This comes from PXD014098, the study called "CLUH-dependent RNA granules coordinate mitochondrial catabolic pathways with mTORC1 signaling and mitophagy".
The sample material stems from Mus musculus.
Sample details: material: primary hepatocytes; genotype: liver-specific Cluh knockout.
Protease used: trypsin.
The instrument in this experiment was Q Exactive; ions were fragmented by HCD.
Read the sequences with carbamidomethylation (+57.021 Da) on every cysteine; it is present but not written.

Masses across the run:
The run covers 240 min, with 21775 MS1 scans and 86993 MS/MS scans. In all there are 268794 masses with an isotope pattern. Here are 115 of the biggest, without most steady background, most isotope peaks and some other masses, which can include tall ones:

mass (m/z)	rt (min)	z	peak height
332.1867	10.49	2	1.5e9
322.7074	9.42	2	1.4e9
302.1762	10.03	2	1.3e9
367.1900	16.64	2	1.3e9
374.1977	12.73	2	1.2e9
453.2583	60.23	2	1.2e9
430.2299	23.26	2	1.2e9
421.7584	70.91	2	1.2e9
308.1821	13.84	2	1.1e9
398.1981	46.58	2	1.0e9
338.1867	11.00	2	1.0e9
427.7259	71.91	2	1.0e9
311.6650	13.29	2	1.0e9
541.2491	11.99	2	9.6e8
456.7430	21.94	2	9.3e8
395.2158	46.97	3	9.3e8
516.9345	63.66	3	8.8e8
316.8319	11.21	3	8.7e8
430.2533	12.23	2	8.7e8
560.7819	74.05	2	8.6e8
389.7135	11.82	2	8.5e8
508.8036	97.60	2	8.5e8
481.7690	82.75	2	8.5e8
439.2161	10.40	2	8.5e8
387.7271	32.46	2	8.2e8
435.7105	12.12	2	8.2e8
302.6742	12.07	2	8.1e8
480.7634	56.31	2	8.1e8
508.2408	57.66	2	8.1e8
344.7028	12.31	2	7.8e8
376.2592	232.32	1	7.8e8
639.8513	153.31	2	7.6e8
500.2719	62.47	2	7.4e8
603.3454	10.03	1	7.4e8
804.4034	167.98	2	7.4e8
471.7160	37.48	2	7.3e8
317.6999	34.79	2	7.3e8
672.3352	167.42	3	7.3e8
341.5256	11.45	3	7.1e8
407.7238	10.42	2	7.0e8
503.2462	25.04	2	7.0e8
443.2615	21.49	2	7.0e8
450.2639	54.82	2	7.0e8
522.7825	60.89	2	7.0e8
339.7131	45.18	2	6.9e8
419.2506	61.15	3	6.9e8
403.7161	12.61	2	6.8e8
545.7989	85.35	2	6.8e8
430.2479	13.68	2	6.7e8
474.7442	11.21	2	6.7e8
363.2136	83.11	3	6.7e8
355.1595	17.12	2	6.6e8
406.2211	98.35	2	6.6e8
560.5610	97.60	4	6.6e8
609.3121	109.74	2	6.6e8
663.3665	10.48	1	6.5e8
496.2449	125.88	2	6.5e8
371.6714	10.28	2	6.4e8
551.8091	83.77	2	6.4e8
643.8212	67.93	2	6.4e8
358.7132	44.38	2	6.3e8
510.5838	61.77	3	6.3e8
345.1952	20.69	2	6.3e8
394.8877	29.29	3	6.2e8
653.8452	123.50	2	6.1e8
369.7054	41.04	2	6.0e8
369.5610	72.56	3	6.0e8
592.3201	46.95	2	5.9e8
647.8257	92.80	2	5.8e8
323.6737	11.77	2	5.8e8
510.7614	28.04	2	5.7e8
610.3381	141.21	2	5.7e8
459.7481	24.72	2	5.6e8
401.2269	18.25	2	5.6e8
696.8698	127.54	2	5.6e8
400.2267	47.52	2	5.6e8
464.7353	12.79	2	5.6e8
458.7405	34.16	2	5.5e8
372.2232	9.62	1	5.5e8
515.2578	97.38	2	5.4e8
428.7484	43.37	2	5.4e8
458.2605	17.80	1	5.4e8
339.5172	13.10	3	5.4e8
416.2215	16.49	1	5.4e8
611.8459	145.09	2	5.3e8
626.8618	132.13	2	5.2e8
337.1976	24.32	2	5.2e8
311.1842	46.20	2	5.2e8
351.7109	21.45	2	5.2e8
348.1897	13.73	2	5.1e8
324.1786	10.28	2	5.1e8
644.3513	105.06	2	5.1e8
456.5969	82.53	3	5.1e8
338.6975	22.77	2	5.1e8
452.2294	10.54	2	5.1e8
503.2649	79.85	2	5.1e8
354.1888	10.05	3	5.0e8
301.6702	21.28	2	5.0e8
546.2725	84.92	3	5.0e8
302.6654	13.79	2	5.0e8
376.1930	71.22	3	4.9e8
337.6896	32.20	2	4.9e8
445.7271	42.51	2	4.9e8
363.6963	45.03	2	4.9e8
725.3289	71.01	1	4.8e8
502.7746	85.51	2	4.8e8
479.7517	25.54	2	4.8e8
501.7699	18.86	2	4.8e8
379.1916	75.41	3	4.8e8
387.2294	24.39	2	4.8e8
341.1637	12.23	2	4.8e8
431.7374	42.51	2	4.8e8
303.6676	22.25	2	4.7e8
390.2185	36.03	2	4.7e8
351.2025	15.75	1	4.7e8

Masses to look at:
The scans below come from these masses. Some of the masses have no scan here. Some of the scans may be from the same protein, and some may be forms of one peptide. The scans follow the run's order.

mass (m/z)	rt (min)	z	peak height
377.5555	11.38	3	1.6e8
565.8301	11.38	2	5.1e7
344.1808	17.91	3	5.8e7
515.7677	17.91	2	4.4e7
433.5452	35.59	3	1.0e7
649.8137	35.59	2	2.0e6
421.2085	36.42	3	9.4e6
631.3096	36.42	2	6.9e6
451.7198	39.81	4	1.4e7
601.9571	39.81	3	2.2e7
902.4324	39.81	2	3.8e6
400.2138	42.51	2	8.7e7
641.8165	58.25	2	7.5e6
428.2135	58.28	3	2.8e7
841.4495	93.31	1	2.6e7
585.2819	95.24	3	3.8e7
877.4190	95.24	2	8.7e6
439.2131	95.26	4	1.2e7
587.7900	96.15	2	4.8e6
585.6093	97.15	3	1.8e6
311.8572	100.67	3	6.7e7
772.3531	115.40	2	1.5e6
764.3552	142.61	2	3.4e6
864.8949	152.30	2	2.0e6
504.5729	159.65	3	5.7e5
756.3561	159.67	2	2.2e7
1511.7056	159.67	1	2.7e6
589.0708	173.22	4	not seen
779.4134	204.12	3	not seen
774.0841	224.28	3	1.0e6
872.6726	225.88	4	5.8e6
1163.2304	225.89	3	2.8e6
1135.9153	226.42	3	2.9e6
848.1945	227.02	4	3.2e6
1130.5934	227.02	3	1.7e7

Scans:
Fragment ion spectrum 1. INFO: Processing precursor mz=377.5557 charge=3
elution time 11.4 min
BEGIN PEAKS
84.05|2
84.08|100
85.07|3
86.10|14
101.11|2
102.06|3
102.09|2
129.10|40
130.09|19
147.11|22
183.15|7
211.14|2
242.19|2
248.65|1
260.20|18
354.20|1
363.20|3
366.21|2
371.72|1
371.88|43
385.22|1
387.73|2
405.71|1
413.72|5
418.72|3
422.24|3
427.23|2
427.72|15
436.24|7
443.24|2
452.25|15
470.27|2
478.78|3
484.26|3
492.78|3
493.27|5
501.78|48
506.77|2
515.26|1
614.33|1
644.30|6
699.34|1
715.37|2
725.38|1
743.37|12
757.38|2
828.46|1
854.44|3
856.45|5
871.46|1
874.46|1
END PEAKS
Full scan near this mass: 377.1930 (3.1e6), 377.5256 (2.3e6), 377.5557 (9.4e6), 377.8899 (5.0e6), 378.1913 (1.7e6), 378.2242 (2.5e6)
Match: KVERQTELK
Chance of being right: 99%
Close rivals: none in contention
Ions assigned: 84.08 imm K-NH3, 501.78 y_8++, 371.88 precursor-NH3+++, 129.10 y_1-H2O+, 147.11 y_1+, 130.09 y_1-NH3+, 260.20 y_2+, 452.25 y_7++, 427.72 b_7-NH3++, 86.10 imm L/I, 436.24 b_7++, 493.27 y_8-NH3++, 854.44 b_7-NH3+, 484.26 b_8-NH3++, 492.78 b_8++, 102.06 imm E, 363.20 b_6-NH3++, 387.73 y_6++, 242.19 y_2-H2O+, 427.23 b_7-H2O++, 443.24 y_7-H2O++, 211.14 b_2-NH3+, 84.05 imm E-H2O, 101.11 a_1+, 871.46 b_7+, 515.26 int(ERQT), 371.72 b_6++, 385.22 int(VER), 248.65 b_4-NH3++

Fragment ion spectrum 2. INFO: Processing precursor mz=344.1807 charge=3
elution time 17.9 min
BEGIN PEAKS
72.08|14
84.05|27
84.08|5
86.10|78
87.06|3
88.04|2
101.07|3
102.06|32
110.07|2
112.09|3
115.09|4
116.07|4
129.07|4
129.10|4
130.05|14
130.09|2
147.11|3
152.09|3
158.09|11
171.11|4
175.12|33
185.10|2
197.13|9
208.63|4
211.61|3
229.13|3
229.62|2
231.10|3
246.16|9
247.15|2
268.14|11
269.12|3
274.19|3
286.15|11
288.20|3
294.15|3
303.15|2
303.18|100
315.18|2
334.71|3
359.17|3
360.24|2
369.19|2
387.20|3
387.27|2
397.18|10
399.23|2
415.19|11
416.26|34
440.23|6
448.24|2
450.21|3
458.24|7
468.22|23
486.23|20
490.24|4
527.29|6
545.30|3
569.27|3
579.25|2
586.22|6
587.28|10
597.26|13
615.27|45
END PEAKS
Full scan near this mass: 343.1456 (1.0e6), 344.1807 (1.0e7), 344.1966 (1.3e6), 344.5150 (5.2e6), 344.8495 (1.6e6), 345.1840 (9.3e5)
Match: EREAELGAR
Chance of being right: 99%
Close rivals: none in contention
Ions assigned: 303.18 y_3+, 86.10 imm L/I, 615.27 b_5+, 416.26 y_4+, 175.12 y_1+, 102.06 a_1+, 84.05 imm E-H2O, 468.22 b_4-H2O+, 486.23 b_4+, 597.26 b_5-H2O+, 158.09 y_1-NH3+, 268.14 b_2-H2O+, 286.15 b_2+, 415.19 b_3+, 397.18 b_3-H2O+, 246.16 y_2+, 458.24 a_4+, 527.29 y_5-H2O+, 208.63 y_4++, 129.07 int(GA), 171.11 int(LG), 101.07 int(GA-CO), 152.09 y_3++, 387.20 a_3+, 545.30 y_5+, 229.13 y_2-NH3+, 269.12 b_2-NH3+, 112.09 imm R-NH3, 399.23 y_4-NH3+

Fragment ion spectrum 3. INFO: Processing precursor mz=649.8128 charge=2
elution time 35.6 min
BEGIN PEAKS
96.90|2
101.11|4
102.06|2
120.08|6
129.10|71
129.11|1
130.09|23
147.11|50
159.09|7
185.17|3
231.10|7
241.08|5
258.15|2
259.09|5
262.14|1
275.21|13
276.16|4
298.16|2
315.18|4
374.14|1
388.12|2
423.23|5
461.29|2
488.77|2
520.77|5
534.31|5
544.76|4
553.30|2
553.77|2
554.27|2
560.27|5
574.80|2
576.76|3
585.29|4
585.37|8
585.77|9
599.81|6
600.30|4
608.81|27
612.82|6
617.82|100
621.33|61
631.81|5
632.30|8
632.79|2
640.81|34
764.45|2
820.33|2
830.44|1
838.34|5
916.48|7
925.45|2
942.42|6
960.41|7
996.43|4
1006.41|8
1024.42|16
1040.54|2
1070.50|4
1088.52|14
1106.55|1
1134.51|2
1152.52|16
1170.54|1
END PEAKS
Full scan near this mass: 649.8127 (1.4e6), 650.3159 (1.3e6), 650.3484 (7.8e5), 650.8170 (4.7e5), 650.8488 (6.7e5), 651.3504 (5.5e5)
Match: EEM(+15.99)ERFWKK
Chance of being right: 99%
Close rivals: none in contention
Ions assigned: 617.82 precursor-CH4SO++, 129.10 y_1-H2O+, 147.11 y_1+, 640.81 precursor-H2O++, 130.09 y_1-NH3+, 1024.42 b_7+, 1152.52 b_8+, 1088.52 b_8-CH4SO+, 275.21 y_2+, 1006.41 b_7-H2O+, 231.10 a_2+, 159.09 imm W, 120.08 imm F, 259.09 b_2+, 838.34 b_6+, 520.77 y_7++, 241.08 b_2-H2O+, 996.43 a_7+, 101.11 imm K, 585.29 y_8++, 576.76 b_8++, 102.06 a_1+, 461.29 y_3+, 820.33 b_6-H2O+, 1134.51 b_8-H2O+, 388.12 b_3-H2O+, 1040.54 y_7+, 553.30 y_8-CH4SO++, 764.45 y_5+, 488.77 y_7-CH4SO++, 129.11 imm R

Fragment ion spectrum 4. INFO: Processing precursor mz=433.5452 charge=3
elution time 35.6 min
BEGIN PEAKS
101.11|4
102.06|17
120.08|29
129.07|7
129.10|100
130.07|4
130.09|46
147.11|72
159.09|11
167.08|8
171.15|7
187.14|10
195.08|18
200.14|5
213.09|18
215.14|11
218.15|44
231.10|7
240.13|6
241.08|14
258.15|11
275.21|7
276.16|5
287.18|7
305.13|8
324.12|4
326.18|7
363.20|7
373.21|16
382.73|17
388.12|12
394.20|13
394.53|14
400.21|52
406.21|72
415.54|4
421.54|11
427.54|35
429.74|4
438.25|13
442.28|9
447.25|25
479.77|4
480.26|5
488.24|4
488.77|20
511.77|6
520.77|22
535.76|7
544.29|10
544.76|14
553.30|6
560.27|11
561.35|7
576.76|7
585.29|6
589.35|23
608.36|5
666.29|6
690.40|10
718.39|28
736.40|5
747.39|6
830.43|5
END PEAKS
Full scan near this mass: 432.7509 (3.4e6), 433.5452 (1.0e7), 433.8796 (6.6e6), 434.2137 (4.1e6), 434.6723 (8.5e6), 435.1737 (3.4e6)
Same neutral mass as scan 3, in a different charge state and at about the same time. The peaks in common include scan 3's b_8++, y_1+, y_2+, y_7++ and y_8++.
Match: EEM(+15.99)ERFWKK
Chance of being right: 99%
Close rivals: none in contention
Ions assigned: 129.10 y_1-H2O+, 147.11 y_1+, 130.09 y_1-NH3+, 427.54 precursor-H2O+++, 120.08 imm F, 447.25 y_6++, 520.77 y_7++, 488.77 y_7-CH4SO++, 102.06 a_1+, 382.73 y_5++, 241.08 b_2-H2O+, 438.25 y_6-H2O++, 388.12 b_3-H2O+, 159.09 imm W, 576.76 b_8++, 275.21 y_2+, 231.10 a_2+, 585.29 y_8++, 553.30 y_8-CH4SO++, 608.36 y_4+, 101.11 imm K

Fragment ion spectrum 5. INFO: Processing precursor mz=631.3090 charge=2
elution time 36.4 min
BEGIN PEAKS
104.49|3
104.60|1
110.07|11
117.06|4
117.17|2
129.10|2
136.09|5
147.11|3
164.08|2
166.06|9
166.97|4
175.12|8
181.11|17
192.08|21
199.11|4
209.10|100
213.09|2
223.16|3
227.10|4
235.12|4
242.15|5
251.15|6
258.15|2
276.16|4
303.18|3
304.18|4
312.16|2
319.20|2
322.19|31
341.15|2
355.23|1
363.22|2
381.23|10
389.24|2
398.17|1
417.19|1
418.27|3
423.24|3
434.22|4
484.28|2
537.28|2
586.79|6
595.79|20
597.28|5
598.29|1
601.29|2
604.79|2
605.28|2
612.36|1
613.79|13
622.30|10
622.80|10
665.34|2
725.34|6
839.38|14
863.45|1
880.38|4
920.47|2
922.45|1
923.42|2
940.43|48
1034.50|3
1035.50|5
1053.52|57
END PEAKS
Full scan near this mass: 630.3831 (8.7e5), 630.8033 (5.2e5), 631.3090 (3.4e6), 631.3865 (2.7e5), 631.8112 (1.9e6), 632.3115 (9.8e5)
Match: AHLTNQYMQR
Chance of being right: 99%
Close rivals: none in contention
Ions assigned: 209.10 b_2+, 1053.52 y_8+, 940.43 y_7+, 322.19 b_3+, 595.79 y_9++, 181.11 a_2+, 839.38 y_6+, 110.07 imm H, 622.80 precursor-NH3++, 622.30 precursor-H2O++, 175.12 y_1+, 251.15 int(HL), 725.34 y_5+, 586.79 y_9-H2O++, 597.28 y_4+, 1035.50 y_8-H2O+, 434.22 y_3+, 304.18 b_3-H2O+, 223.16 int(HL-CO), 423.24 b_4+, 303.18 y_2+, 537.28 b_5+, 665.34 b_6+, 417.19 y_3-NH3+

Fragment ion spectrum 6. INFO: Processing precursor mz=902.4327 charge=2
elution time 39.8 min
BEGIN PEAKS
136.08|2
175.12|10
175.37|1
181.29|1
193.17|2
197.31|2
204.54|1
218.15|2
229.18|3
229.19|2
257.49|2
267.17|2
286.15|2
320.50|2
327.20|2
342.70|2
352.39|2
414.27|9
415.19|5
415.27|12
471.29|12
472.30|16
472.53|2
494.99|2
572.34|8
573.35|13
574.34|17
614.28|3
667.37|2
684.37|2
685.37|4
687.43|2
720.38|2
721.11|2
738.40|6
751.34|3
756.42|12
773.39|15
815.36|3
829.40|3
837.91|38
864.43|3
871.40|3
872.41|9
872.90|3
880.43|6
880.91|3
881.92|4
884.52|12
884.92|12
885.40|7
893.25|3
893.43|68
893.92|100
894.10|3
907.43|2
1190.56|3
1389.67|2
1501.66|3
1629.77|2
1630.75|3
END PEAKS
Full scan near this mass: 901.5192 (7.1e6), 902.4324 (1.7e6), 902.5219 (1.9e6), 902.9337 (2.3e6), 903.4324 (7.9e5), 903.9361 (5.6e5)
Relative to scan 5, the neutral mass is about 542.25 Da heavier. Shared peaks include scan 5's y_1+. Moved by the same mass: that scan's b_2+ to 751.34 (b_6+ here), b_3+ to 864.43 (b_7+ here).
Match: EERQAHLTNQYMQR
Chance of being right: 99%
Close rivals: none in contention
Ions assigned: 893.92 precursor-NH3++, 893.43 precursor-H2O++, 837.91 y_13++, 773.39 y_12++, 175.12 y_1+, 415.19 b_3+, 815.36 b_13++, 864.43 b_7+, 751.34 b_6+, 1501.66 b_12+, 614.28 b_5+, 1190.56 y_9+, 829.40 y_13-NH3++, 1389.67 y_11+, 1629.77 b_13+, 286.15 y_2-NH3+, 136.08 imm Y

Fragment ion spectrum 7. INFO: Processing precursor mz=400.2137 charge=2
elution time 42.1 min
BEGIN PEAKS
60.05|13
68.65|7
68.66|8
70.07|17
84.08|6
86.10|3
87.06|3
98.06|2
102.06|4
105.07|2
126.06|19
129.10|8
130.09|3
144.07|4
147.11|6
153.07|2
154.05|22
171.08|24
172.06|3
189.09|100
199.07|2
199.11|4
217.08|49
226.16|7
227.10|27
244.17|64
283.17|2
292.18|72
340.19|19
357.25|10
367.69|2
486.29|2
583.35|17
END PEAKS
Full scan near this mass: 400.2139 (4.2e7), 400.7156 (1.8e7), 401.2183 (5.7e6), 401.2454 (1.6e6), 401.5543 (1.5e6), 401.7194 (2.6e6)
Match: SELPEPK
Chance of being right: 70%
Close rivals: none in contention
Ions assigned: 189.09 a_2+, 292.18 y_5++, 244.17 y_2+, 217.08 b_2+, 227.10 int(PE), 340.19 int(ELP), 70.07 imm P, 583.35 y_5+, 60.05 a_1+, 129.10 y_1-H2O+, 226.16 y_2-H2O+, 147.11 y_1+, 84.08 imm K-NH3, 102.06 imm E, 199.11 int(PE-CO), 86.10 imm L/I, 130.09 y_1-NH3+, 283.17 y_5-H2O++, 199.07 b_2-H2O+

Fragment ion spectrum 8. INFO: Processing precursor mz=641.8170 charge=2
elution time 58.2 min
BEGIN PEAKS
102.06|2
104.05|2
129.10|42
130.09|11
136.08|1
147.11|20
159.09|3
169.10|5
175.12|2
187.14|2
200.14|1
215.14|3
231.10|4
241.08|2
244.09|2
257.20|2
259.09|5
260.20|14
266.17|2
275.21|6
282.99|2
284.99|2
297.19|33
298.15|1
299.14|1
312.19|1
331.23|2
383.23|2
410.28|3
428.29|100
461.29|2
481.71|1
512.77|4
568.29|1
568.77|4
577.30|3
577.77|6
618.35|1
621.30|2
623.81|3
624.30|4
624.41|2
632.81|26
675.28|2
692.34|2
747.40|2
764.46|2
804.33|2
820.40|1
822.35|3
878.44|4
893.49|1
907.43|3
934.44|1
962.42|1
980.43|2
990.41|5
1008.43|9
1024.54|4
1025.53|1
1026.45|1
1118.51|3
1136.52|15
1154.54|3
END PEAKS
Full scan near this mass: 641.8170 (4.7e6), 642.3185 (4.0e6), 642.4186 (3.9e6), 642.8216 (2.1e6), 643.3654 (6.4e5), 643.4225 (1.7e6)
Relative to scan 3, the neutral mass is about 15.99 Da lighter. The peaks in common include that scan's b_2+, y_1+, y_2+, y_3+ and y_5+. Moved by the same mass, divided by the ion's charge: scan 3's b_6+ to 822.35, b_7+ to 1008.43, b_8+ to 1136.52, b_8++ to 568.77, y_7+ to 1024.54.
Match: EEMERFWKK
Chance of being right: 99%
Close rivals: none in contention
Ions assigned: 129.10 y_1-H2O+, 632.81 precursor-H2O++, 147.11 y_1+, 1136.52 b_8+, 130.09 y_1-NH3+, 1008.43 b_7+, 275.21 y_2+, 990.41 b_7-H2O+, 259.09 b_2+, 512.77 y_7++, 231.10 a_2+, 1024.54 y_7+, 568.77 b_8++, 1118.51 b_8-H2O+, 159.09 imm W, 577.30 y_8++, 822.35 b_6+, 241.08 b_2-H2O+, 980.43 a_7+, 675.28 b_5+, 102.06 a_1+, 461.29 y_3+, 804.33 b_6-H2O+, 257.20 y_2-H2O+, 764.46 y_5+, 104.05 imm M, 618.35 int(RFWK), 568.29 y_8-H2O++

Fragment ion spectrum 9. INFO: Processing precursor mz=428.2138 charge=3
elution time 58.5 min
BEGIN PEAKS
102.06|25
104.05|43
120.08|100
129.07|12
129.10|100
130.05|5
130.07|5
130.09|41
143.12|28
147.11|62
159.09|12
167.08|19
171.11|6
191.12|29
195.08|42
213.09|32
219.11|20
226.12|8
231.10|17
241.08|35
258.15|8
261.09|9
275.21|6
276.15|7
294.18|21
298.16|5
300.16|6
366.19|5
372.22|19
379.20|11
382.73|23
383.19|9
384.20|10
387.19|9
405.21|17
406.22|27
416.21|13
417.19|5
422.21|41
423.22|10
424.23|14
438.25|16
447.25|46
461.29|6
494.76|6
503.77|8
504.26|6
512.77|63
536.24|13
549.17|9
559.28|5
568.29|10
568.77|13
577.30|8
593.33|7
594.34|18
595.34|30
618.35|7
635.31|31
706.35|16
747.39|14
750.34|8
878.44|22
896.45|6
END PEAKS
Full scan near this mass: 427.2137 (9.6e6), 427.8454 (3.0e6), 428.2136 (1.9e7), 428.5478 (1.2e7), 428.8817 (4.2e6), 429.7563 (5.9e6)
Same neutral mass as scan 8, at another charge and at about the same time. Recurring here: that scan's b_8++, y_1+, y_2+, y_3+, y_7++ and y_8++.
Match: EEMERFWKK
Chance of being right: 99%
Close rivals: none in contention
Ions assigned: 129.10 y_1-H2O+, 120.08 imm F, 512.77 y_7++, 147.11 y_1+, 447.25 y_6++, 104.05 imm M, 422.21 precursor-H2O+++, 130.09 y_1-NH3+, 241.08 b_2-H2O+, 102.06 a_1+, 382.73 y_5++, 231.10 a_2+, 438.25 y_6-H2O++, 568.77 b_8++, 159.09 imm W, 568.29 y_8-H2O++, 261.09 int(EM), 577.30 y_8++, 503.77 y_7-H2O++, 618.35 int(RFWK), 461.29 y_3+, 504.26 y_7-NH3++, 275.21 y_2+, 417.19 int(MER)

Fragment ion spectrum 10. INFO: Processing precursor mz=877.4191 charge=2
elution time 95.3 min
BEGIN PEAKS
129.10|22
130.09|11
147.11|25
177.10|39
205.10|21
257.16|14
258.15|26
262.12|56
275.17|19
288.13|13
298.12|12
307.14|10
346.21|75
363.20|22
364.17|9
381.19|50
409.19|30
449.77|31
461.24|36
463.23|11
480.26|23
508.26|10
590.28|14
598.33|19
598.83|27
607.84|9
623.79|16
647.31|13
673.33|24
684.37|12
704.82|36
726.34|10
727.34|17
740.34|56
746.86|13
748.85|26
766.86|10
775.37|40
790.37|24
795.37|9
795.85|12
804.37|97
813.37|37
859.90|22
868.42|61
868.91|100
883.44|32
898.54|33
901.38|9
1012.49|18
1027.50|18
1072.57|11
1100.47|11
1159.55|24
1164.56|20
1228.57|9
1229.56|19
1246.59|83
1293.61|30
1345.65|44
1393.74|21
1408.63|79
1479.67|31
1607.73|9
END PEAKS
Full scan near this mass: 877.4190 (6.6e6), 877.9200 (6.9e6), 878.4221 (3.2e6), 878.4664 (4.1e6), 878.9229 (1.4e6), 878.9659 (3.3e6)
Match: GFGFVSFERHEDAQK
Chance of being right: 99%
Close rivals: none in contention
Ions assigned: 868.91 precursor-NH3++, 804.37 b_14++, 1246.59 y_10+, 1408.63 b_12+, 346.21 y_3+, 868.42 precursor-H2O++, 262.12 b_3+, 740.34 b_13++, 381.19 a_4+, 1345.65 y_11+, 775.37 y_13++, 177.10 a_2+, 704.82 b_12++, 461.24 y_4+, 883.44 y_7+, 1479.67 b_13+, 1293.61 b_11+, 409.19 b_4+, 258.15 y_2-NH3+, 147.11 y_1+, 1159.55 y_9+, 673.33 y_11++, 480.26 a_5+, 129.10 y_1-H2O+, 205.10 b_2+, 1164.56 b_10+, 1229.56 y_10-NH3+, 275.17 y_2+, 1027.50 b_9+, 1012.49 y_8+, 727.34 y_6+, 623.79 y_10++, 590.28 y_5+, 257.16 y_2-H2O+, 647.31 b_11++, 746.86 y_12++, 795.85 b_14-NH3++, 130.09 y_1-NH3+, 508.26 b_5+, 766.86 y_13-NH3++, 1607.73 b_14+, 795.37 b_14-H2O++, 1228.57 y_10-H2O+

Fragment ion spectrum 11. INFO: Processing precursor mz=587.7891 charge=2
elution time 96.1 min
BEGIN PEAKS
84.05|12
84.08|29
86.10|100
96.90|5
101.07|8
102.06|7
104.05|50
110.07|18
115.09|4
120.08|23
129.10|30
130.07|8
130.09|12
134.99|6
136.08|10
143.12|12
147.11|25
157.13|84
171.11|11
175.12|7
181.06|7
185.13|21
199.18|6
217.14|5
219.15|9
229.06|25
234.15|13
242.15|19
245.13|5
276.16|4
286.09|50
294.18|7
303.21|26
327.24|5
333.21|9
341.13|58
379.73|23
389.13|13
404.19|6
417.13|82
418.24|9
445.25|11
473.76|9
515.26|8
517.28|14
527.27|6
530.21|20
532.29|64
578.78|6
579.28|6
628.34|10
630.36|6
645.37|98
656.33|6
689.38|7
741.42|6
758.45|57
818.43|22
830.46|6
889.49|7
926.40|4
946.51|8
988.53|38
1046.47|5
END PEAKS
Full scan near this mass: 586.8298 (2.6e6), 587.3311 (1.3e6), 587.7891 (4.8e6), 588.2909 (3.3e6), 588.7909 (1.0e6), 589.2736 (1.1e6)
Match: MN(-17.03)GMLLNDRK
Chance of being right: 70%
Close rivals: none in contention
Ions assigned: 86.10 imm L/I, 645.37 y_5+, 417.13 b_4+, 532.29 y_4+, 758.45 y_6+, 286.09 b_3+, 104.05 imm M, 129.10 y_1-H2O+, 84.08 imm K-NH3, 303.21 y_2+, 229.06 b_2+, 147.11 y_1+, 379.73 y_6++, 530.21 b_5+, 389.13 a_4+, 130.09 y_1-NH3+, 445.25 y_7++, 628.34 y_5-NH3+, 418.24 y_3+, 473.76 y_8++, 946.51 y_8+, 515.26 y_4-NH3+, 889.49 y_7+, 579.28 precursor-H2O++ 13C, 741.42 y_6-NH3+, 578.78 precursor-H2O++, 217.14 int(ML-CO), 245.13 int(ML)

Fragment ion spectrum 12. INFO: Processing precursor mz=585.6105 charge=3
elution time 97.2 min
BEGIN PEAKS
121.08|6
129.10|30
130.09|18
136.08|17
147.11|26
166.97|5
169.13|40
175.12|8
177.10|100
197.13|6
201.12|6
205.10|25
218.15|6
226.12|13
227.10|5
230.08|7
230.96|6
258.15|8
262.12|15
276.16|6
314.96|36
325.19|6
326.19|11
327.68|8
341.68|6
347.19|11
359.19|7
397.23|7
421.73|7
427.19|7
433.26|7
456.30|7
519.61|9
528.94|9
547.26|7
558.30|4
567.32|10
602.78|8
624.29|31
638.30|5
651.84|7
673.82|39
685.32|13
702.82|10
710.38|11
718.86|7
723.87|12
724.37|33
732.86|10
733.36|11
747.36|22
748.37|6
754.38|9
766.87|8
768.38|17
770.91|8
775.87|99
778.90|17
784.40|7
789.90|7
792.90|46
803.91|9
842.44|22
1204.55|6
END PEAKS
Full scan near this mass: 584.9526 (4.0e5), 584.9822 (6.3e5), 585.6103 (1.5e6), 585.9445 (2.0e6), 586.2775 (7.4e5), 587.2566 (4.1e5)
Compared with scan 10, the neutral mass is about 0.99 Da heavier. Recurring here: scan 10's b_2+, b_3+ and y_1+. Moved by the same mass, divided by the ion's charge: scan 10's y_2+ to 276.16, y_3+ to 347.19, y_10++ to 624.29, y_11++ to 673.82, y_12++ to 747.36.
Match: GFGFVSFERHEDAQ(+0.98)K
Chance of being right: 99%
Close rivals: none in contention
Ions assigned: 177.10 a_2+, 775.87 y_13++, 673.82 y_11++, 624.29 y_10++, 129.10 y_1-H2O+, 147.11 y_1+, 205.10 b_2+, 747.36 y_12++, 130.09 y_1-NH3+, 262.12 b_3+, 347.19 y_3+, 258.15 y_2-H2O+, 766.87 y_13-H2O++, 276.16 y_2+, 638.30 b_11-H2O++

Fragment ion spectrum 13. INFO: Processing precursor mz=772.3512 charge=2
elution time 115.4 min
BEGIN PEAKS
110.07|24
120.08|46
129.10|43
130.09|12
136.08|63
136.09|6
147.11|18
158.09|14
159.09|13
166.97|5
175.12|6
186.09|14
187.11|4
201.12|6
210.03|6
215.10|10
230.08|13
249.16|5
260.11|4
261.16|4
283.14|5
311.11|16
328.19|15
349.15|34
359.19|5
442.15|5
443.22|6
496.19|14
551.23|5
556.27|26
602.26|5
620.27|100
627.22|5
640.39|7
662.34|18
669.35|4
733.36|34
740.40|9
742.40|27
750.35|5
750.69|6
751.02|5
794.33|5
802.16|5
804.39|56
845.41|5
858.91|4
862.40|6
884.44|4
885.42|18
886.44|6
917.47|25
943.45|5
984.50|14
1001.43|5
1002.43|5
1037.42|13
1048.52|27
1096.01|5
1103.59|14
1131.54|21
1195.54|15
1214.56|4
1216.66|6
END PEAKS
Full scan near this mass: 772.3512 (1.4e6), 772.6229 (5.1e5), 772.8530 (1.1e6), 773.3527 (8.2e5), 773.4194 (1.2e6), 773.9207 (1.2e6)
Match: NAYM(+15.99)MIALPNM(+15.99)DK
Chance of being right: 99%
Close rivals: none in contention
Ions assigned: 620.27 y_5+, 136.08 imm Y, 804.39 y_7+, 129.10 y_1-H2O+, 349.15 b_3+, 733.36 y_6+, 1048.52 y_9+, 556.27 y_5-CH4SO+, 917.47 y_8+, 147.11 y_1+, 311.11 int(YM(+15.99)), 1195.54 y_10+, 496.19 b_4+, 158.09 a_2+, 186.09 b_2+, 130.09 y_1-NH3+, 442.15 int(YM(+15.99)M), 794.33 b_7-NH3+, 602.26 y_5-H2O+, 627.22 b_5+

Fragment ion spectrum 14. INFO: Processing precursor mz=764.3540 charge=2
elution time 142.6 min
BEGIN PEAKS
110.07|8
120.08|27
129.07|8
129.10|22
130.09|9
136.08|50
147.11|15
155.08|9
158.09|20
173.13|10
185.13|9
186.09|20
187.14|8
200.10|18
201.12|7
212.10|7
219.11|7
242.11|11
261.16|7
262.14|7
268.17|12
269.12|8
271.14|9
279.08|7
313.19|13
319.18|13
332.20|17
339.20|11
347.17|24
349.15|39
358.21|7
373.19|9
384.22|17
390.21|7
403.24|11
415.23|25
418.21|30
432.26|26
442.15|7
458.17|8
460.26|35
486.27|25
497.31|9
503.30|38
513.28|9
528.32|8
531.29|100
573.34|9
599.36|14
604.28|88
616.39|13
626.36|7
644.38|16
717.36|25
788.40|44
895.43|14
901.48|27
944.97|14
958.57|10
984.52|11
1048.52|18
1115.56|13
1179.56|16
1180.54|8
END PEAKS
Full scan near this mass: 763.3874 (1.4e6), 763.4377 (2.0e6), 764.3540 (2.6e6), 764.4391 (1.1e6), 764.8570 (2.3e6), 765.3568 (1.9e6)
Against scan 13, the neutral mass is about 15.99 Da lighter. Shared peaks include scan 13's b_2+, b_3+, y_1+ and y_9+. Moved by the same mass: that scan's y_5+ to 604.28, y_6+ to 717.36, y_7+ to 788.40, y_8+ to 901.48, y_10+ to 1179.56.
Match: NAYMM(+15.99)IALPNMDK
Chance of being right: 98%
Close rivals: none in contention
Ions assigned: 604.28 y_5+, 136.08 imm Y, 788.40 y_7+, 349.15 b_3+, 901.48 y_8+, 717.36 y_6+, 129.10 y_1-H2O+, 186.09 b_2+, 158.09 a_2+, 1048.52 y_9+, 1179.56 y_10+, 147.11 y_1+, 1115.56 y_10-CH4SO+, 984.52 y_9-CH4SO+, 130.09 y_1-NH3+, 458.17 int(PNMD), 262.14 y_2+, 442.15 int(YMM(+15.99))

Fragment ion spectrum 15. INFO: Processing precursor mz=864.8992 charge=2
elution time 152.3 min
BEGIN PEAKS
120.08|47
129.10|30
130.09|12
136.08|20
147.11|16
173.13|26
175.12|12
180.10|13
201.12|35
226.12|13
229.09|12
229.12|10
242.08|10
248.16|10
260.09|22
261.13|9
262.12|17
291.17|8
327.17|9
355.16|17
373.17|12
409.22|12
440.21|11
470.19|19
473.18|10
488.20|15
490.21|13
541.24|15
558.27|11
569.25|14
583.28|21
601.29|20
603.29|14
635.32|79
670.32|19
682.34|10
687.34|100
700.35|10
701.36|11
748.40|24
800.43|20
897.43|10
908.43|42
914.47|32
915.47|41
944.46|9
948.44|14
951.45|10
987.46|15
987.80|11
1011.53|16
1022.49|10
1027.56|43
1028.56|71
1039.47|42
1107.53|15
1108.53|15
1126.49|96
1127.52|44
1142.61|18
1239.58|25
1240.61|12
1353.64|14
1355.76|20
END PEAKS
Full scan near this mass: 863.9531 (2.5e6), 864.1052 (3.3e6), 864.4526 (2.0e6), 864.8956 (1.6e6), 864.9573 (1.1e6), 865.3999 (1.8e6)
Match: FNNNLSMCLPEFSR
Chance of being right: 99%
Close rivals: none in contention
Ions assigned: 1126.49 y_9+, 635.32 y_5+, 120.08 imm F, 1039.47 y_8+, 908.43 y_7+, 1239.58 y_10+, 748.40 y_6+, 262.12 b_2+, 603.29 b_5+, 1353.64 y_11+, 490.21 b_4+, 175.12 y_1+, 409.22 y_3+, 473.18 b_4-NH3+
Probable co-eluting peptide: DGSIDLVINLPNNNTK (2+, m/z 863.95): 147.11 y_1+, 248.16 y_2+, 260.09 b_3+, 373.17 b_4+, 488.20 b_5+, 601.29 b_6+, 687.34 y_6+, 700.35 b_7+, 800.43 y_7+, 914.47 y_8+, 1027.56 y_9+

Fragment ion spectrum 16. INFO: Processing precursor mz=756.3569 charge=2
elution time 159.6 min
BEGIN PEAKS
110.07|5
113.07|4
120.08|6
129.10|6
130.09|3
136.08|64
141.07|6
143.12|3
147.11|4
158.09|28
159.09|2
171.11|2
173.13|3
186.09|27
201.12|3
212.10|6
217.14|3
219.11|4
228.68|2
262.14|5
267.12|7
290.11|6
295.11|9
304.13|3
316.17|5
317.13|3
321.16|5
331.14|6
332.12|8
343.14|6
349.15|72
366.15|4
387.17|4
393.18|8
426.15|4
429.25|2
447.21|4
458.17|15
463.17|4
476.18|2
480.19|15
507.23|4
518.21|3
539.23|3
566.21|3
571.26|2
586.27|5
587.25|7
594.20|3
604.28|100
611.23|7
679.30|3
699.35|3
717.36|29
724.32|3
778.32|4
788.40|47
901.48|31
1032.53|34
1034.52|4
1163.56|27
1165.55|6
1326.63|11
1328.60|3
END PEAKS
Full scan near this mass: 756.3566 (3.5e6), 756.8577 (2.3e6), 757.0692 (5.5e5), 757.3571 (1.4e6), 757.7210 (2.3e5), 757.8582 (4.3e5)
Relative to scan 14, this peptide measures about 15.99 Da lighter. Recurring here: scan 14's b_2+, b_3+, y_1+, y_2+, y_5+, y_6+, y_7+ and y_8+. Shifted by that mass: scan 14's y_9+ to 1032.53, y_10+ to 1163.56.
Match: NAYMMIALPNMDK
Chance of being right: 99%
Close rivals: none in contention
Ions assigned: 604.28 y_5+, 349.15 b_3+, 136.08 imm Y, 788.40 y_7+, 1032.53 y_9+, 901.48 y_8+, 717.36 y_6+, 158.09 a_2+, 186.09 b_2+, 1163.56 y_10+, 480.19 b_4+, 458.17 int(PNMD), 1326.63 y_11+, 295.11 int(YM), 393.18 y_3+, 332.12 b_3-NH3+, 587.25 y_5-NH3+, 267.12 int(YM-CO), 611.23 b_5+, 343.14 int(PNM), 129.10 y_1-H2O+, 212.10 int(PN), 331.14 b_3-H2O+, 262.14 y_2+, 321.16 a_3+, 586.27 y_5-H2O+, 316.17 int(MIA), 447.21 int(MMIA), 507.23 y_4+, 147.11 y_1+, 778.32 b_7-NH3+, 426.15 int(YMM), 463.17 b_4-NH3+, 366.15 int(AYM), 594.20 b_5-NH3+, 699.35 y_6-H2O+, 724.32 b_6+, 130.09 y_1-NH3+, 539.23 int(YMMI), 429.25 int(MIAL)

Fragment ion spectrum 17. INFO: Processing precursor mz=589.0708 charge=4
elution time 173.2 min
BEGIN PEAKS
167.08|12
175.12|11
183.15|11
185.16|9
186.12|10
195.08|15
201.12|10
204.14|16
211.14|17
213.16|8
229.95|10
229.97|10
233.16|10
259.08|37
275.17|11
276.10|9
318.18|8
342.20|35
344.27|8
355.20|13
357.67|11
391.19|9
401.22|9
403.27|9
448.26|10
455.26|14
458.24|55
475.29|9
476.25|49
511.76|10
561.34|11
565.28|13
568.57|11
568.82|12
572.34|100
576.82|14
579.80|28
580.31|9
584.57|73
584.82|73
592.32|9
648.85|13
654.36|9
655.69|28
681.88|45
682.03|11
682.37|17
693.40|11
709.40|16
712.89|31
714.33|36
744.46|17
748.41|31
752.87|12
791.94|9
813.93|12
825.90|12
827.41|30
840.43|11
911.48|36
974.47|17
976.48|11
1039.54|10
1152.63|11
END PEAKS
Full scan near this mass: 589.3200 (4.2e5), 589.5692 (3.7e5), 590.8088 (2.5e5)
Match: QM(+15.99)LGERLFPLIQAMHPSLAGK
Chance of being right: 99%
Close rivals: none in contention
Ions assigned: 572.34 y_6+, 584.57 precursor-H2O++++, 584.82 precursor-NH3++++, 681.88 y_13++, 259.08 b_2-NH3+, 911.48 y_9+, 714.33 b_6-NH3+, 712.89 b_12-H2O++, 748.41 b_13-H2O++, 827.41 b_7-NH3+, 655.69 y_18+++, 211.14 int(PL), 974.47 b_8-NH3+, 204.14 y_2+, 709.40 y_7+, 576.82 y_11++, 355.20 y_7++, 648.85 b_11-H2O++, 813.93 b_14-H2O++, 183.15 int(PL-CO), 1152.63 y_11+, 840.43 y_8+, 693.40 y_19+++, 275.17 y_3+, 357.67 b_6-NH3++, 201.12 int(SL), 511.76 y_10-NH3++, 186.12 y_2-H2O+, 1039.54 y_10+, 592.32 b_10-H2O++, 475.29 y_5+, 276.10 b_2+

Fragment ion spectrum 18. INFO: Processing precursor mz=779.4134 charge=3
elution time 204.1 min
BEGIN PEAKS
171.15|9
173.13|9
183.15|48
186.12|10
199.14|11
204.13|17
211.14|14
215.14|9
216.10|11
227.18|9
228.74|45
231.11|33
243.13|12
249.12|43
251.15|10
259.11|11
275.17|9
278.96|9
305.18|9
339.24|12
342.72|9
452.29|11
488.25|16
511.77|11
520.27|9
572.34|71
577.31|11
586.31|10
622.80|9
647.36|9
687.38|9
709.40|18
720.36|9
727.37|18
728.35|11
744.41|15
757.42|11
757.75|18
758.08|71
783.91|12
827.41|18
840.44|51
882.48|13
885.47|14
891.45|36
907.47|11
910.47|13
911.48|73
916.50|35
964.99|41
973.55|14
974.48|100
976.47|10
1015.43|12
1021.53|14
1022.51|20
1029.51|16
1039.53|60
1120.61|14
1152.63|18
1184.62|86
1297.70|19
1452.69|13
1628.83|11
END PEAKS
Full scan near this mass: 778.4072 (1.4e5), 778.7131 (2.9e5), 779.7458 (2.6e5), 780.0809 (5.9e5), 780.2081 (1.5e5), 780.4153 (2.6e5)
Compared with scan 17, the neutral mass is about 17.04 Da lighter. Recurring here: that scan's y_2+, y_3+, y_6+, y_7+, y_8+, y_9+ and y_11+.
Match: (-17.03)-QM(+15.99)LGERLFPLIQAMHPSLAGK
Chance of being right: 99%
Close rivals: none in contention
Ions assigned: 974.48 b_8+, 1184.62 b_10+, 911.48 y_9+, 758.08 precursor-CH4SO+++, 572.34 y_6+, 840.44 y_8+, 183.15 int(PL-CO), 1022.51 y_10-NH3+, 1297.70 b_11+, 709.40 y_7+, 1152.63 y_11+, 827.41 b_7+, 204.13 y_2+, 1021.53 y_10-H2O+, 211.14 int(PL), 452.29 int(PLIQ), 511.77 y_10-NH3++, 186.12 y_2-H2O+, 275.17 y_3+, 227.18 int(LI), 520.27 y_10++

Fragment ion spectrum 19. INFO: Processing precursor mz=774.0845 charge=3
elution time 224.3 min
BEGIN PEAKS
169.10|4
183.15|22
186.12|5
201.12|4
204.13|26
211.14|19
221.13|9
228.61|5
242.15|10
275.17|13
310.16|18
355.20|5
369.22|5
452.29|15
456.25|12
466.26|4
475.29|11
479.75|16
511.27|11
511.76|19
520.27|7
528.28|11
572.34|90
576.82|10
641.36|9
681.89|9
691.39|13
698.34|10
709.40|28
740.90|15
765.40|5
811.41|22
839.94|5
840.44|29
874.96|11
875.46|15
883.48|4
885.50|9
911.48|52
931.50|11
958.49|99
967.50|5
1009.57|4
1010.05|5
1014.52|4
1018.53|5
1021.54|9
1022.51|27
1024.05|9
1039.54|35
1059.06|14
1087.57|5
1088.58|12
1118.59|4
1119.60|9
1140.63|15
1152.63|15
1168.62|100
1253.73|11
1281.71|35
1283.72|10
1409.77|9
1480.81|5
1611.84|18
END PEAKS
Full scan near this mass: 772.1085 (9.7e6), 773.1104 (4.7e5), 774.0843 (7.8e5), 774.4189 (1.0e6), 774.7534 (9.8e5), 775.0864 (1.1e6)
Compared with scan 18, this peptide measures about 15.99 Da lighter. Shared peaks include scan 18's y_2+, y_3+, y_6+, y_7+, y_8+, y_9+, y_10++ and y_11+. Shifted by that mass: scan 18's b_7+ to 811.41, b_8+ to 958.49, b_10+ to 1168.62, b_11+ to 1281.71.
Match: (-17.03)-QMLGERLFPLIQAMHPSLAGK
Chance of being right: 99%
Close rivals: none in contention
Ions assigned: 1168.62 b_10+, 958.49 b_8+, 572.34 y_6+, 911.48 y_9+, 1281.71 b_11+, 1039.54 y_10+, 840.44 y_8+, 709.40 y_7+, 1022.51 y_10-NH3+, 204.13 y_2+, 183.15 int(PL-CO), 811.41 b_7+, 211.14 int(PL), 511.76 y_10-NH3++, 1611.84 b_14+, 479.75 b_8++, 452.29 int(PLIQ), 740.90 b_13++, 1140.63 a_10+, 1152.63 y_11+, 875.46 b_15++ 13C, 1059.06 b_19++, 691.39 y_7-H2O+, 275.17 y_3+, 456.25 y_9++, 528.28 b_9++, 511.27 y_10-H2O++, 874.96 b_15++, 475.29 y_5+, 698.34 b_6+, 576.82 y_11++, 242.15 int(IQ), 641.36 b_11++, 1021.54 y_10-H2O+, 1409.77 b_12+, 681.89 y_13++, 520.27 y_10++, 1480.81 b_13+, 186.12 y_2-H2O+, 1087.57 b_20++, 369.22 int(PSLA), 355.20 y_7++, 201.12 int(SL), 1014.52 b_18-H2O++

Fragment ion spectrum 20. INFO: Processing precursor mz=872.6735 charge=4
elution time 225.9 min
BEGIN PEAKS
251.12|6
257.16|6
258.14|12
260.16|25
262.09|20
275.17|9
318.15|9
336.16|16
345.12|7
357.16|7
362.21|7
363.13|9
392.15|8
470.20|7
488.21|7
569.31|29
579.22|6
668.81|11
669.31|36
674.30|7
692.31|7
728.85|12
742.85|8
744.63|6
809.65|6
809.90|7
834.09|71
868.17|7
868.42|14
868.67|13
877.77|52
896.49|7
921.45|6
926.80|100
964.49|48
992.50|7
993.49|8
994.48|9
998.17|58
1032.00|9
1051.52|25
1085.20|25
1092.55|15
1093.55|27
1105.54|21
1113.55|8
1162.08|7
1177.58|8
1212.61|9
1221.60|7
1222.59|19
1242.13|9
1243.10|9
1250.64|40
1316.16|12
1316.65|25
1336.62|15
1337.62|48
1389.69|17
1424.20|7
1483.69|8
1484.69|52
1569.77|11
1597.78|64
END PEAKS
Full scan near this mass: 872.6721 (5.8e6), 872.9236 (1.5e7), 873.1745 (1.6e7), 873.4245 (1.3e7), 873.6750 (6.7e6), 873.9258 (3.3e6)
Match: SFTCTLFMPFEEFERLPTRSDVLDFFQK
Chance of being right: 90%
Close rivals: none in contention
Ions assigned: 926.80 y_22+++, 834.09 y_20+++, 998.17 y_24+++, 877.77 y_21+++, 964.49 y_23+++, 1337.62 b_22-NH3++, 1250.64 y_20++, 569.31 y_4+, 1085.20 y_26+++, 1051.52 y_25+++, 262.09 int(TC), 1389.69 y_22++, 336.16 b_3+, 868.42 precursor-NH3++++, 868.67 precursor-NH3++++ 13C, 1316.16 y_21++, 258.14 y_2-NH3+, 994.48 y_8-NH3+, 318.15 b_3-H2O+, 275.17 y_2+, 363.13 int(TCT), 1242.13 y_20-NH3++, 896.49 y_7+, 345.12 int(TCT-H2O), 362.21 int(TLF), 868.17 precursor-H2O++++, 692.31 b_6-H2O+, 257.16 y_2-H2O+, 579.22 b_5-H2O+
Probable co-eluting peptide: FADEFNRLVEDFLQ (2+, m/z 871.93): 260.16 y_2+, 993.49 b_8+, 1092.55 b_9+, 1221.60 b_10+, 1336.62 b_11+, 1483.69 b_12+

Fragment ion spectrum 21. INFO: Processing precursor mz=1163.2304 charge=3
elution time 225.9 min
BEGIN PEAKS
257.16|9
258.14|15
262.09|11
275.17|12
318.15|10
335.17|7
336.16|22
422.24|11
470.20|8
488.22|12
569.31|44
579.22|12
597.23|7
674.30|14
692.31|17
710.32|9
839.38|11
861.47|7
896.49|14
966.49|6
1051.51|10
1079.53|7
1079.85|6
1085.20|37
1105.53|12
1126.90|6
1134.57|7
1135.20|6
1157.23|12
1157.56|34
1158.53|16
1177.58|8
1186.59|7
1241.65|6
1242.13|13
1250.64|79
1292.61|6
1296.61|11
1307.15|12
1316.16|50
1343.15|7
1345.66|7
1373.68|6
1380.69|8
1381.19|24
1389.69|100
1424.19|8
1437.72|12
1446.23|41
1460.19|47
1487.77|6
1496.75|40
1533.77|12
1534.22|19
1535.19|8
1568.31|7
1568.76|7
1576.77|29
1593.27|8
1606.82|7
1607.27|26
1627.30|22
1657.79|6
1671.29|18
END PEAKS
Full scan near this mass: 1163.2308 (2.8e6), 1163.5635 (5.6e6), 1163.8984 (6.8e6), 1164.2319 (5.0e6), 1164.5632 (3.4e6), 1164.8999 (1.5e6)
Same neutral mass as scan 20, in a different charge state and at about the same time. The peaks in common include scan 20's y_2+, y_4+, y_7+, y_20++, y_21++, y_22++, y_25+++ and y_26+++.
Match: SFTCTLFMPFEEFERLPTRSDVLDFFQK
Chance of being right: 90%
Close rivals: none in contention
Ions assigned: 1389.69 y_22++, 1250.64 y_20++, 1316.16 y_21++, 1460.19 b_24++, 569.31 y_4+, 1446.23 y_23++, 1496.75 y_24++, 1085.20 y_26+++, 1157.56 precursor-NH3+++, 1576.77 y_25++, 1607.27 b_26++, 1381.19 y_22-NH3++, 1627.30 y_26++, 336.16 b_3+, 1671.29 b_27++, 692.31 b_6-H2O+, 258.14 y_2-NH3+, 896.49 y_7+, 1242.13 y_20-NH3++, 275.17 y_2+, 579.22 b_5-H2O+, 1307.15 y_21-H2O++, 1157.23 precursor-H2O+++, 1437.72 y_23-NH3++, 839.38 b_7-H2O+, 1296.61 b_21++, 262.09 int(TC), 422.24 y_3+, 1051.51 y_25+++, 318.15 b_3-H2O+, 257.16 y_2-H2O+, 710.32 b_6+, 1380.69 y_22-H2O++, 597.23 b_5+, 861.47 y_14++, 1487.77 y_24-H2O++

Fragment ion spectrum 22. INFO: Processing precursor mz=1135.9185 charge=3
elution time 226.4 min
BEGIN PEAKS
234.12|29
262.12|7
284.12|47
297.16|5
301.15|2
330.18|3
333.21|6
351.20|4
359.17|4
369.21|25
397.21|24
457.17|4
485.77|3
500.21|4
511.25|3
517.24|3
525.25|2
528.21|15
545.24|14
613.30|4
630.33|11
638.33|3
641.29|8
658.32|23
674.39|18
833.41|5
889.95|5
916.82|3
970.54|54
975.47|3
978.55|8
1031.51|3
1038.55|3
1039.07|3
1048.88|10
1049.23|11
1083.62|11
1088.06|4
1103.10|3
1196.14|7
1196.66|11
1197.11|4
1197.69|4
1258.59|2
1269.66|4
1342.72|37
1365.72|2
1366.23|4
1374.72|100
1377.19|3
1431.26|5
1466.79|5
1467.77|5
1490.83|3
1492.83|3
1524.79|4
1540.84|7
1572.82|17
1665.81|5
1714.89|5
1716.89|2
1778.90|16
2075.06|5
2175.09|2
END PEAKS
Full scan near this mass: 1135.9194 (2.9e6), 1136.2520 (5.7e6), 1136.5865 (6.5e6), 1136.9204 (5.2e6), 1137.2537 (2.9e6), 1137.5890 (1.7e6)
Match: NFPDAIPLM(+15.99)GEQALMRDFFLLPAQPMISVK
Chance of being right: 90%
Close rivals: none in contention
Ions assigned: 1374.72 y_24++, 970.54 y_9+, 284.12 int(PDA), 1342.72 y_24-CH4SO++, 234.12 a_2+, 397.21 int(PDAI), 658.32 b_6+, 674.39 y_6+, 1572.82 y_28++, 528.21 b_5-NH3+, 545.24 b_5+, 1083.62 y_10+, 630.33 a_6+, 1048.88 y_28+++, 641.29 b_6-NH3+, 262.12 b_2+, 1196.14 y_21++, 333.21 y_3+, 1431.26 y_25++, 297.16 int(PAQ), 1466.79 y_26++, 359.17 b_3+, 457.17 b_4-NH3+, 1269.66 y_22++, 485.77 y_9++, 517.24 a_5+, 638.33 int(PAQPMI), 1039.07 y_18++, 1103.10 y_19++, 1365.72 y_24-H2O++, 525.25 int(PAQPM)

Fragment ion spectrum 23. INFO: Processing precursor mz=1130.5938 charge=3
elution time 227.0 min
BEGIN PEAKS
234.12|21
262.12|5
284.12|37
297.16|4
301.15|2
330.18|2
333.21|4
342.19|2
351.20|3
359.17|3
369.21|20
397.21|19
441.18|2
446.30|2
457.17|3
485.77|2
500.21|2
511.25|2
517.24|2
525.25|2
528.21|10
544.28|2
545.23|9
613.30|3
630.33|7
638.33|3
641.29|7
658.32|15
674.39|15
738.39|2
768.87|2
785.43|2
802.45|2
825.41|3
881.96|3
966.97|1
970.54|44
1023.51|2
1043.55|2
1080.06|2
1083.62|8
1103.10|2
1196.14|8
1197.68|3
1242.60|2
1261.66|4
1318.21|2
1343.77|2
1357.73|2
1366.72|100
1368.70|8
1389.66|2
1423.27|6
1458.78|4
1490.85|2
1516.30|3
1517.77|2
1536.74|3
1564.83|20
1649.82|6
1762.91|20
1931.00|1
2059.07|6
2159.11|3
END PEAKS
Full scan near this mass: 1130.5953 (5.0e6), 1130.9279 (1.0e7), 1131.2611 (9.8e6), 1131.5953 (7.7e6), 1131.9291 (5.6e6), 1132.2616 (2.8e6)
Against scan 22, this peptide measures about 15.97 Da lighter. Shared peaks include that scan's b_6+, y_3+, y_6+, y_9+, y_9++, y_10+, y_19++ and y_21++. Moved by the same mass, divided by the ion's charge: that scan's y_22++ to 1261.66, y_24++ to 1366.72, y_25++ to 1423.27, y_26++ to 1458.78, y_28++ to 1564.83.
Match: NFPDAIPLMGEQALMRDFFLLPAQPMISVK
Chance of being right: 99%
Close rivals: none in contention
Ions assigned: 1366.72 y_24++, 970.54 y_9+, 284.12 int(PDA), 234.12 a_2+, 1564.83 y_28++, 397.21 int(PDAI), 674.39 y_6+, 658.32 b_6+, 528.21 b_5-NH3+, 545.23 b_5+, 1196.14 y_21++, 1083.62 y_10+, 630.33 a_6+, 641.29 b_6-NH3+, 1423.27 y_25++, 262.12 b_2+, 1261.66 y_22++, 333.21 y_3+, 1458.78 y_26++, 297.16 int(PAQ), 638.33 int(PAQPMI), 457.17 b_4-NH3+, 359.17 b_3+, 1516.30 y_27++, 485.77 y_9++, 1343.77 y_12+, 517.24 a_5+, 1490.85 y_13+, 1318.21 y_23++, 1043.55 y_28+++, 525.25 int(PAQPM), 802.45 y_7+, 446.30 y_4+, 1103.10 y_19++, 785.43 y_7-NH3+, 342.19 int(PLM)

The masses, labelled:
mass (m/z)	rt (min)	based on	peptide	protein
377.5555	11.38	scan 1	KVERQTELK	Pabpc1
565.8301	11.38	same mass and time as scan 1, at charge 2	KVERQTELK	Pabpc1
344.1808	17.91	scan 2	EREAELGAR	Pabpc1
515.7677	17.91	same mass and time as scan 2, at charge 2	EREAELGAR	Pabpc1
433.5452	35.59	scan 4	EEM(+15.99)ERFWKK	Sdhc
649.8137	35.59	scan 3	EEM(+15.99)ERFWKK	Sdhc
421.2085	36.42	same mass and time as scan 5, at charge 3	AHLTNQYMQR	Pabpc1
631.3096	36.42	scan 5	AHLTNQYMQR	Pabpc1
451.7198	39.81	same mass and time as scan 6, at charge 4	EERQAHLTNQYMQR	Pabpc1
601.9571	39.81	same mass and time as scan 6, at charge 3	EERQAHLTNQYMQR	Pabpc1
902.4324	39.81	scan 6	EERQAHLTNQYMQR	Pabpc1
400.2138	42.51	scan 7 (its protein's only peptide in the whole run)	SELPEPK (uncertain)	Casp8ap2, if the peptide is right (rests on one peptide)
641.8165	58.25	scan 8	EEMERFWKK	Sdhc
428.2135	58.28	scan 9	EEMERFWKK	Sdhc
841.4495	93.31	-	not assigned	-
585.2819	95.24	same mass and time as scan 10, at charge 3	GFGFVSFERHEDAQK	Pabpc1
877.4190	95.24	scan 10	GFGFVSFERHEDAQK	Pabpc1
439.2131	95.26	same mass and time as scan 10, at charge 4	GFGFVSFERHEDAQK	Pabpc1
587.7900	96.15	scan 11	MN(-17.03)GMLLNDRK (uncertain)	Pabpc1 (or a close relative), if the peptide is right
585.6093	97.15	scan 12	GFGFVSFERHEDAQ(+0.98)K	Pabpc1
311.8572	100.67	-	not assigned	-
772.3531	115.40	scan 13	NAYM(+15.99)MIALPNM(+15.99)DK	Kmo
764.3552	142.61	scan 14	NAYMM(+15.99)IALPNMDK	Kmo
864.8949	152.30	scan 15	FNNNLSMCLPEFSR	Kmo
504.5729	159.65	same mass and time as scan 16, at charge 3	NAYMMIALPNMDK	Kmo
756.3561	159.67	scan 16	NAYMMIALPNMDK	Kmo
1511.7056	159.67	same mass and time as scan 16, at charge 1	NAYMMIALPNMDK	Kmo
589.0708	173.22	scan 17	QM(+15.99)LGERLFPLIQAMHPSLAGK	Pabpc1
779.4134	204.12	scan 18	(-17.03)-QM(+15.99)LGERLFPLIQAMHPSLAGK	Pabpc1
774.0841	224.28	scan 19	(-17.03)-QMLGERLFPLIQAMHPSLAGK	Pabpc1
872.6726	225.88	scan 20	SFTCTLFMPFEEFERLPTRSDVLDFFQK	Kmo
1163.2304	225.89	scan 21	SFTCTLFMPFEEFERLPTRSDVLDFFQK	Kmo
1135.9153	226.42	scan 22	NFPDAIPLM(+15.99)GEQALMRDFFLLPAQPMISVK	Kmo
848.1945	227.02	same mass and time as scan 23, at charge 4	NFPDAIPLMGEQALMRDFFLLPAQPMISVK	Kmo
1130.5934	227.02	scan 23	NFPDAIPLMGEQALMRDFFLLPAQPMISVK	Kmo

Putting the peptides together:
- Scans 1, 2, 5, 6, 10, 12, 17, 18 and 19: 6 peptides of Polyadenylate-binding protein 1 (Pabpc1, P29341). These scans cover residues 178-186, 232-246, 269-277, 372-385 and 560-580 of its 636 residues. Scan 11 may belong here too.
- Scans 13, 14, 15, 16, 20, 21, 22 and 23: 4 peptides of Kynurenine 3-monooxygenase (Kmo, Q91WN4). These scans cover residues 219-289 and 334-347 of its 479 residues.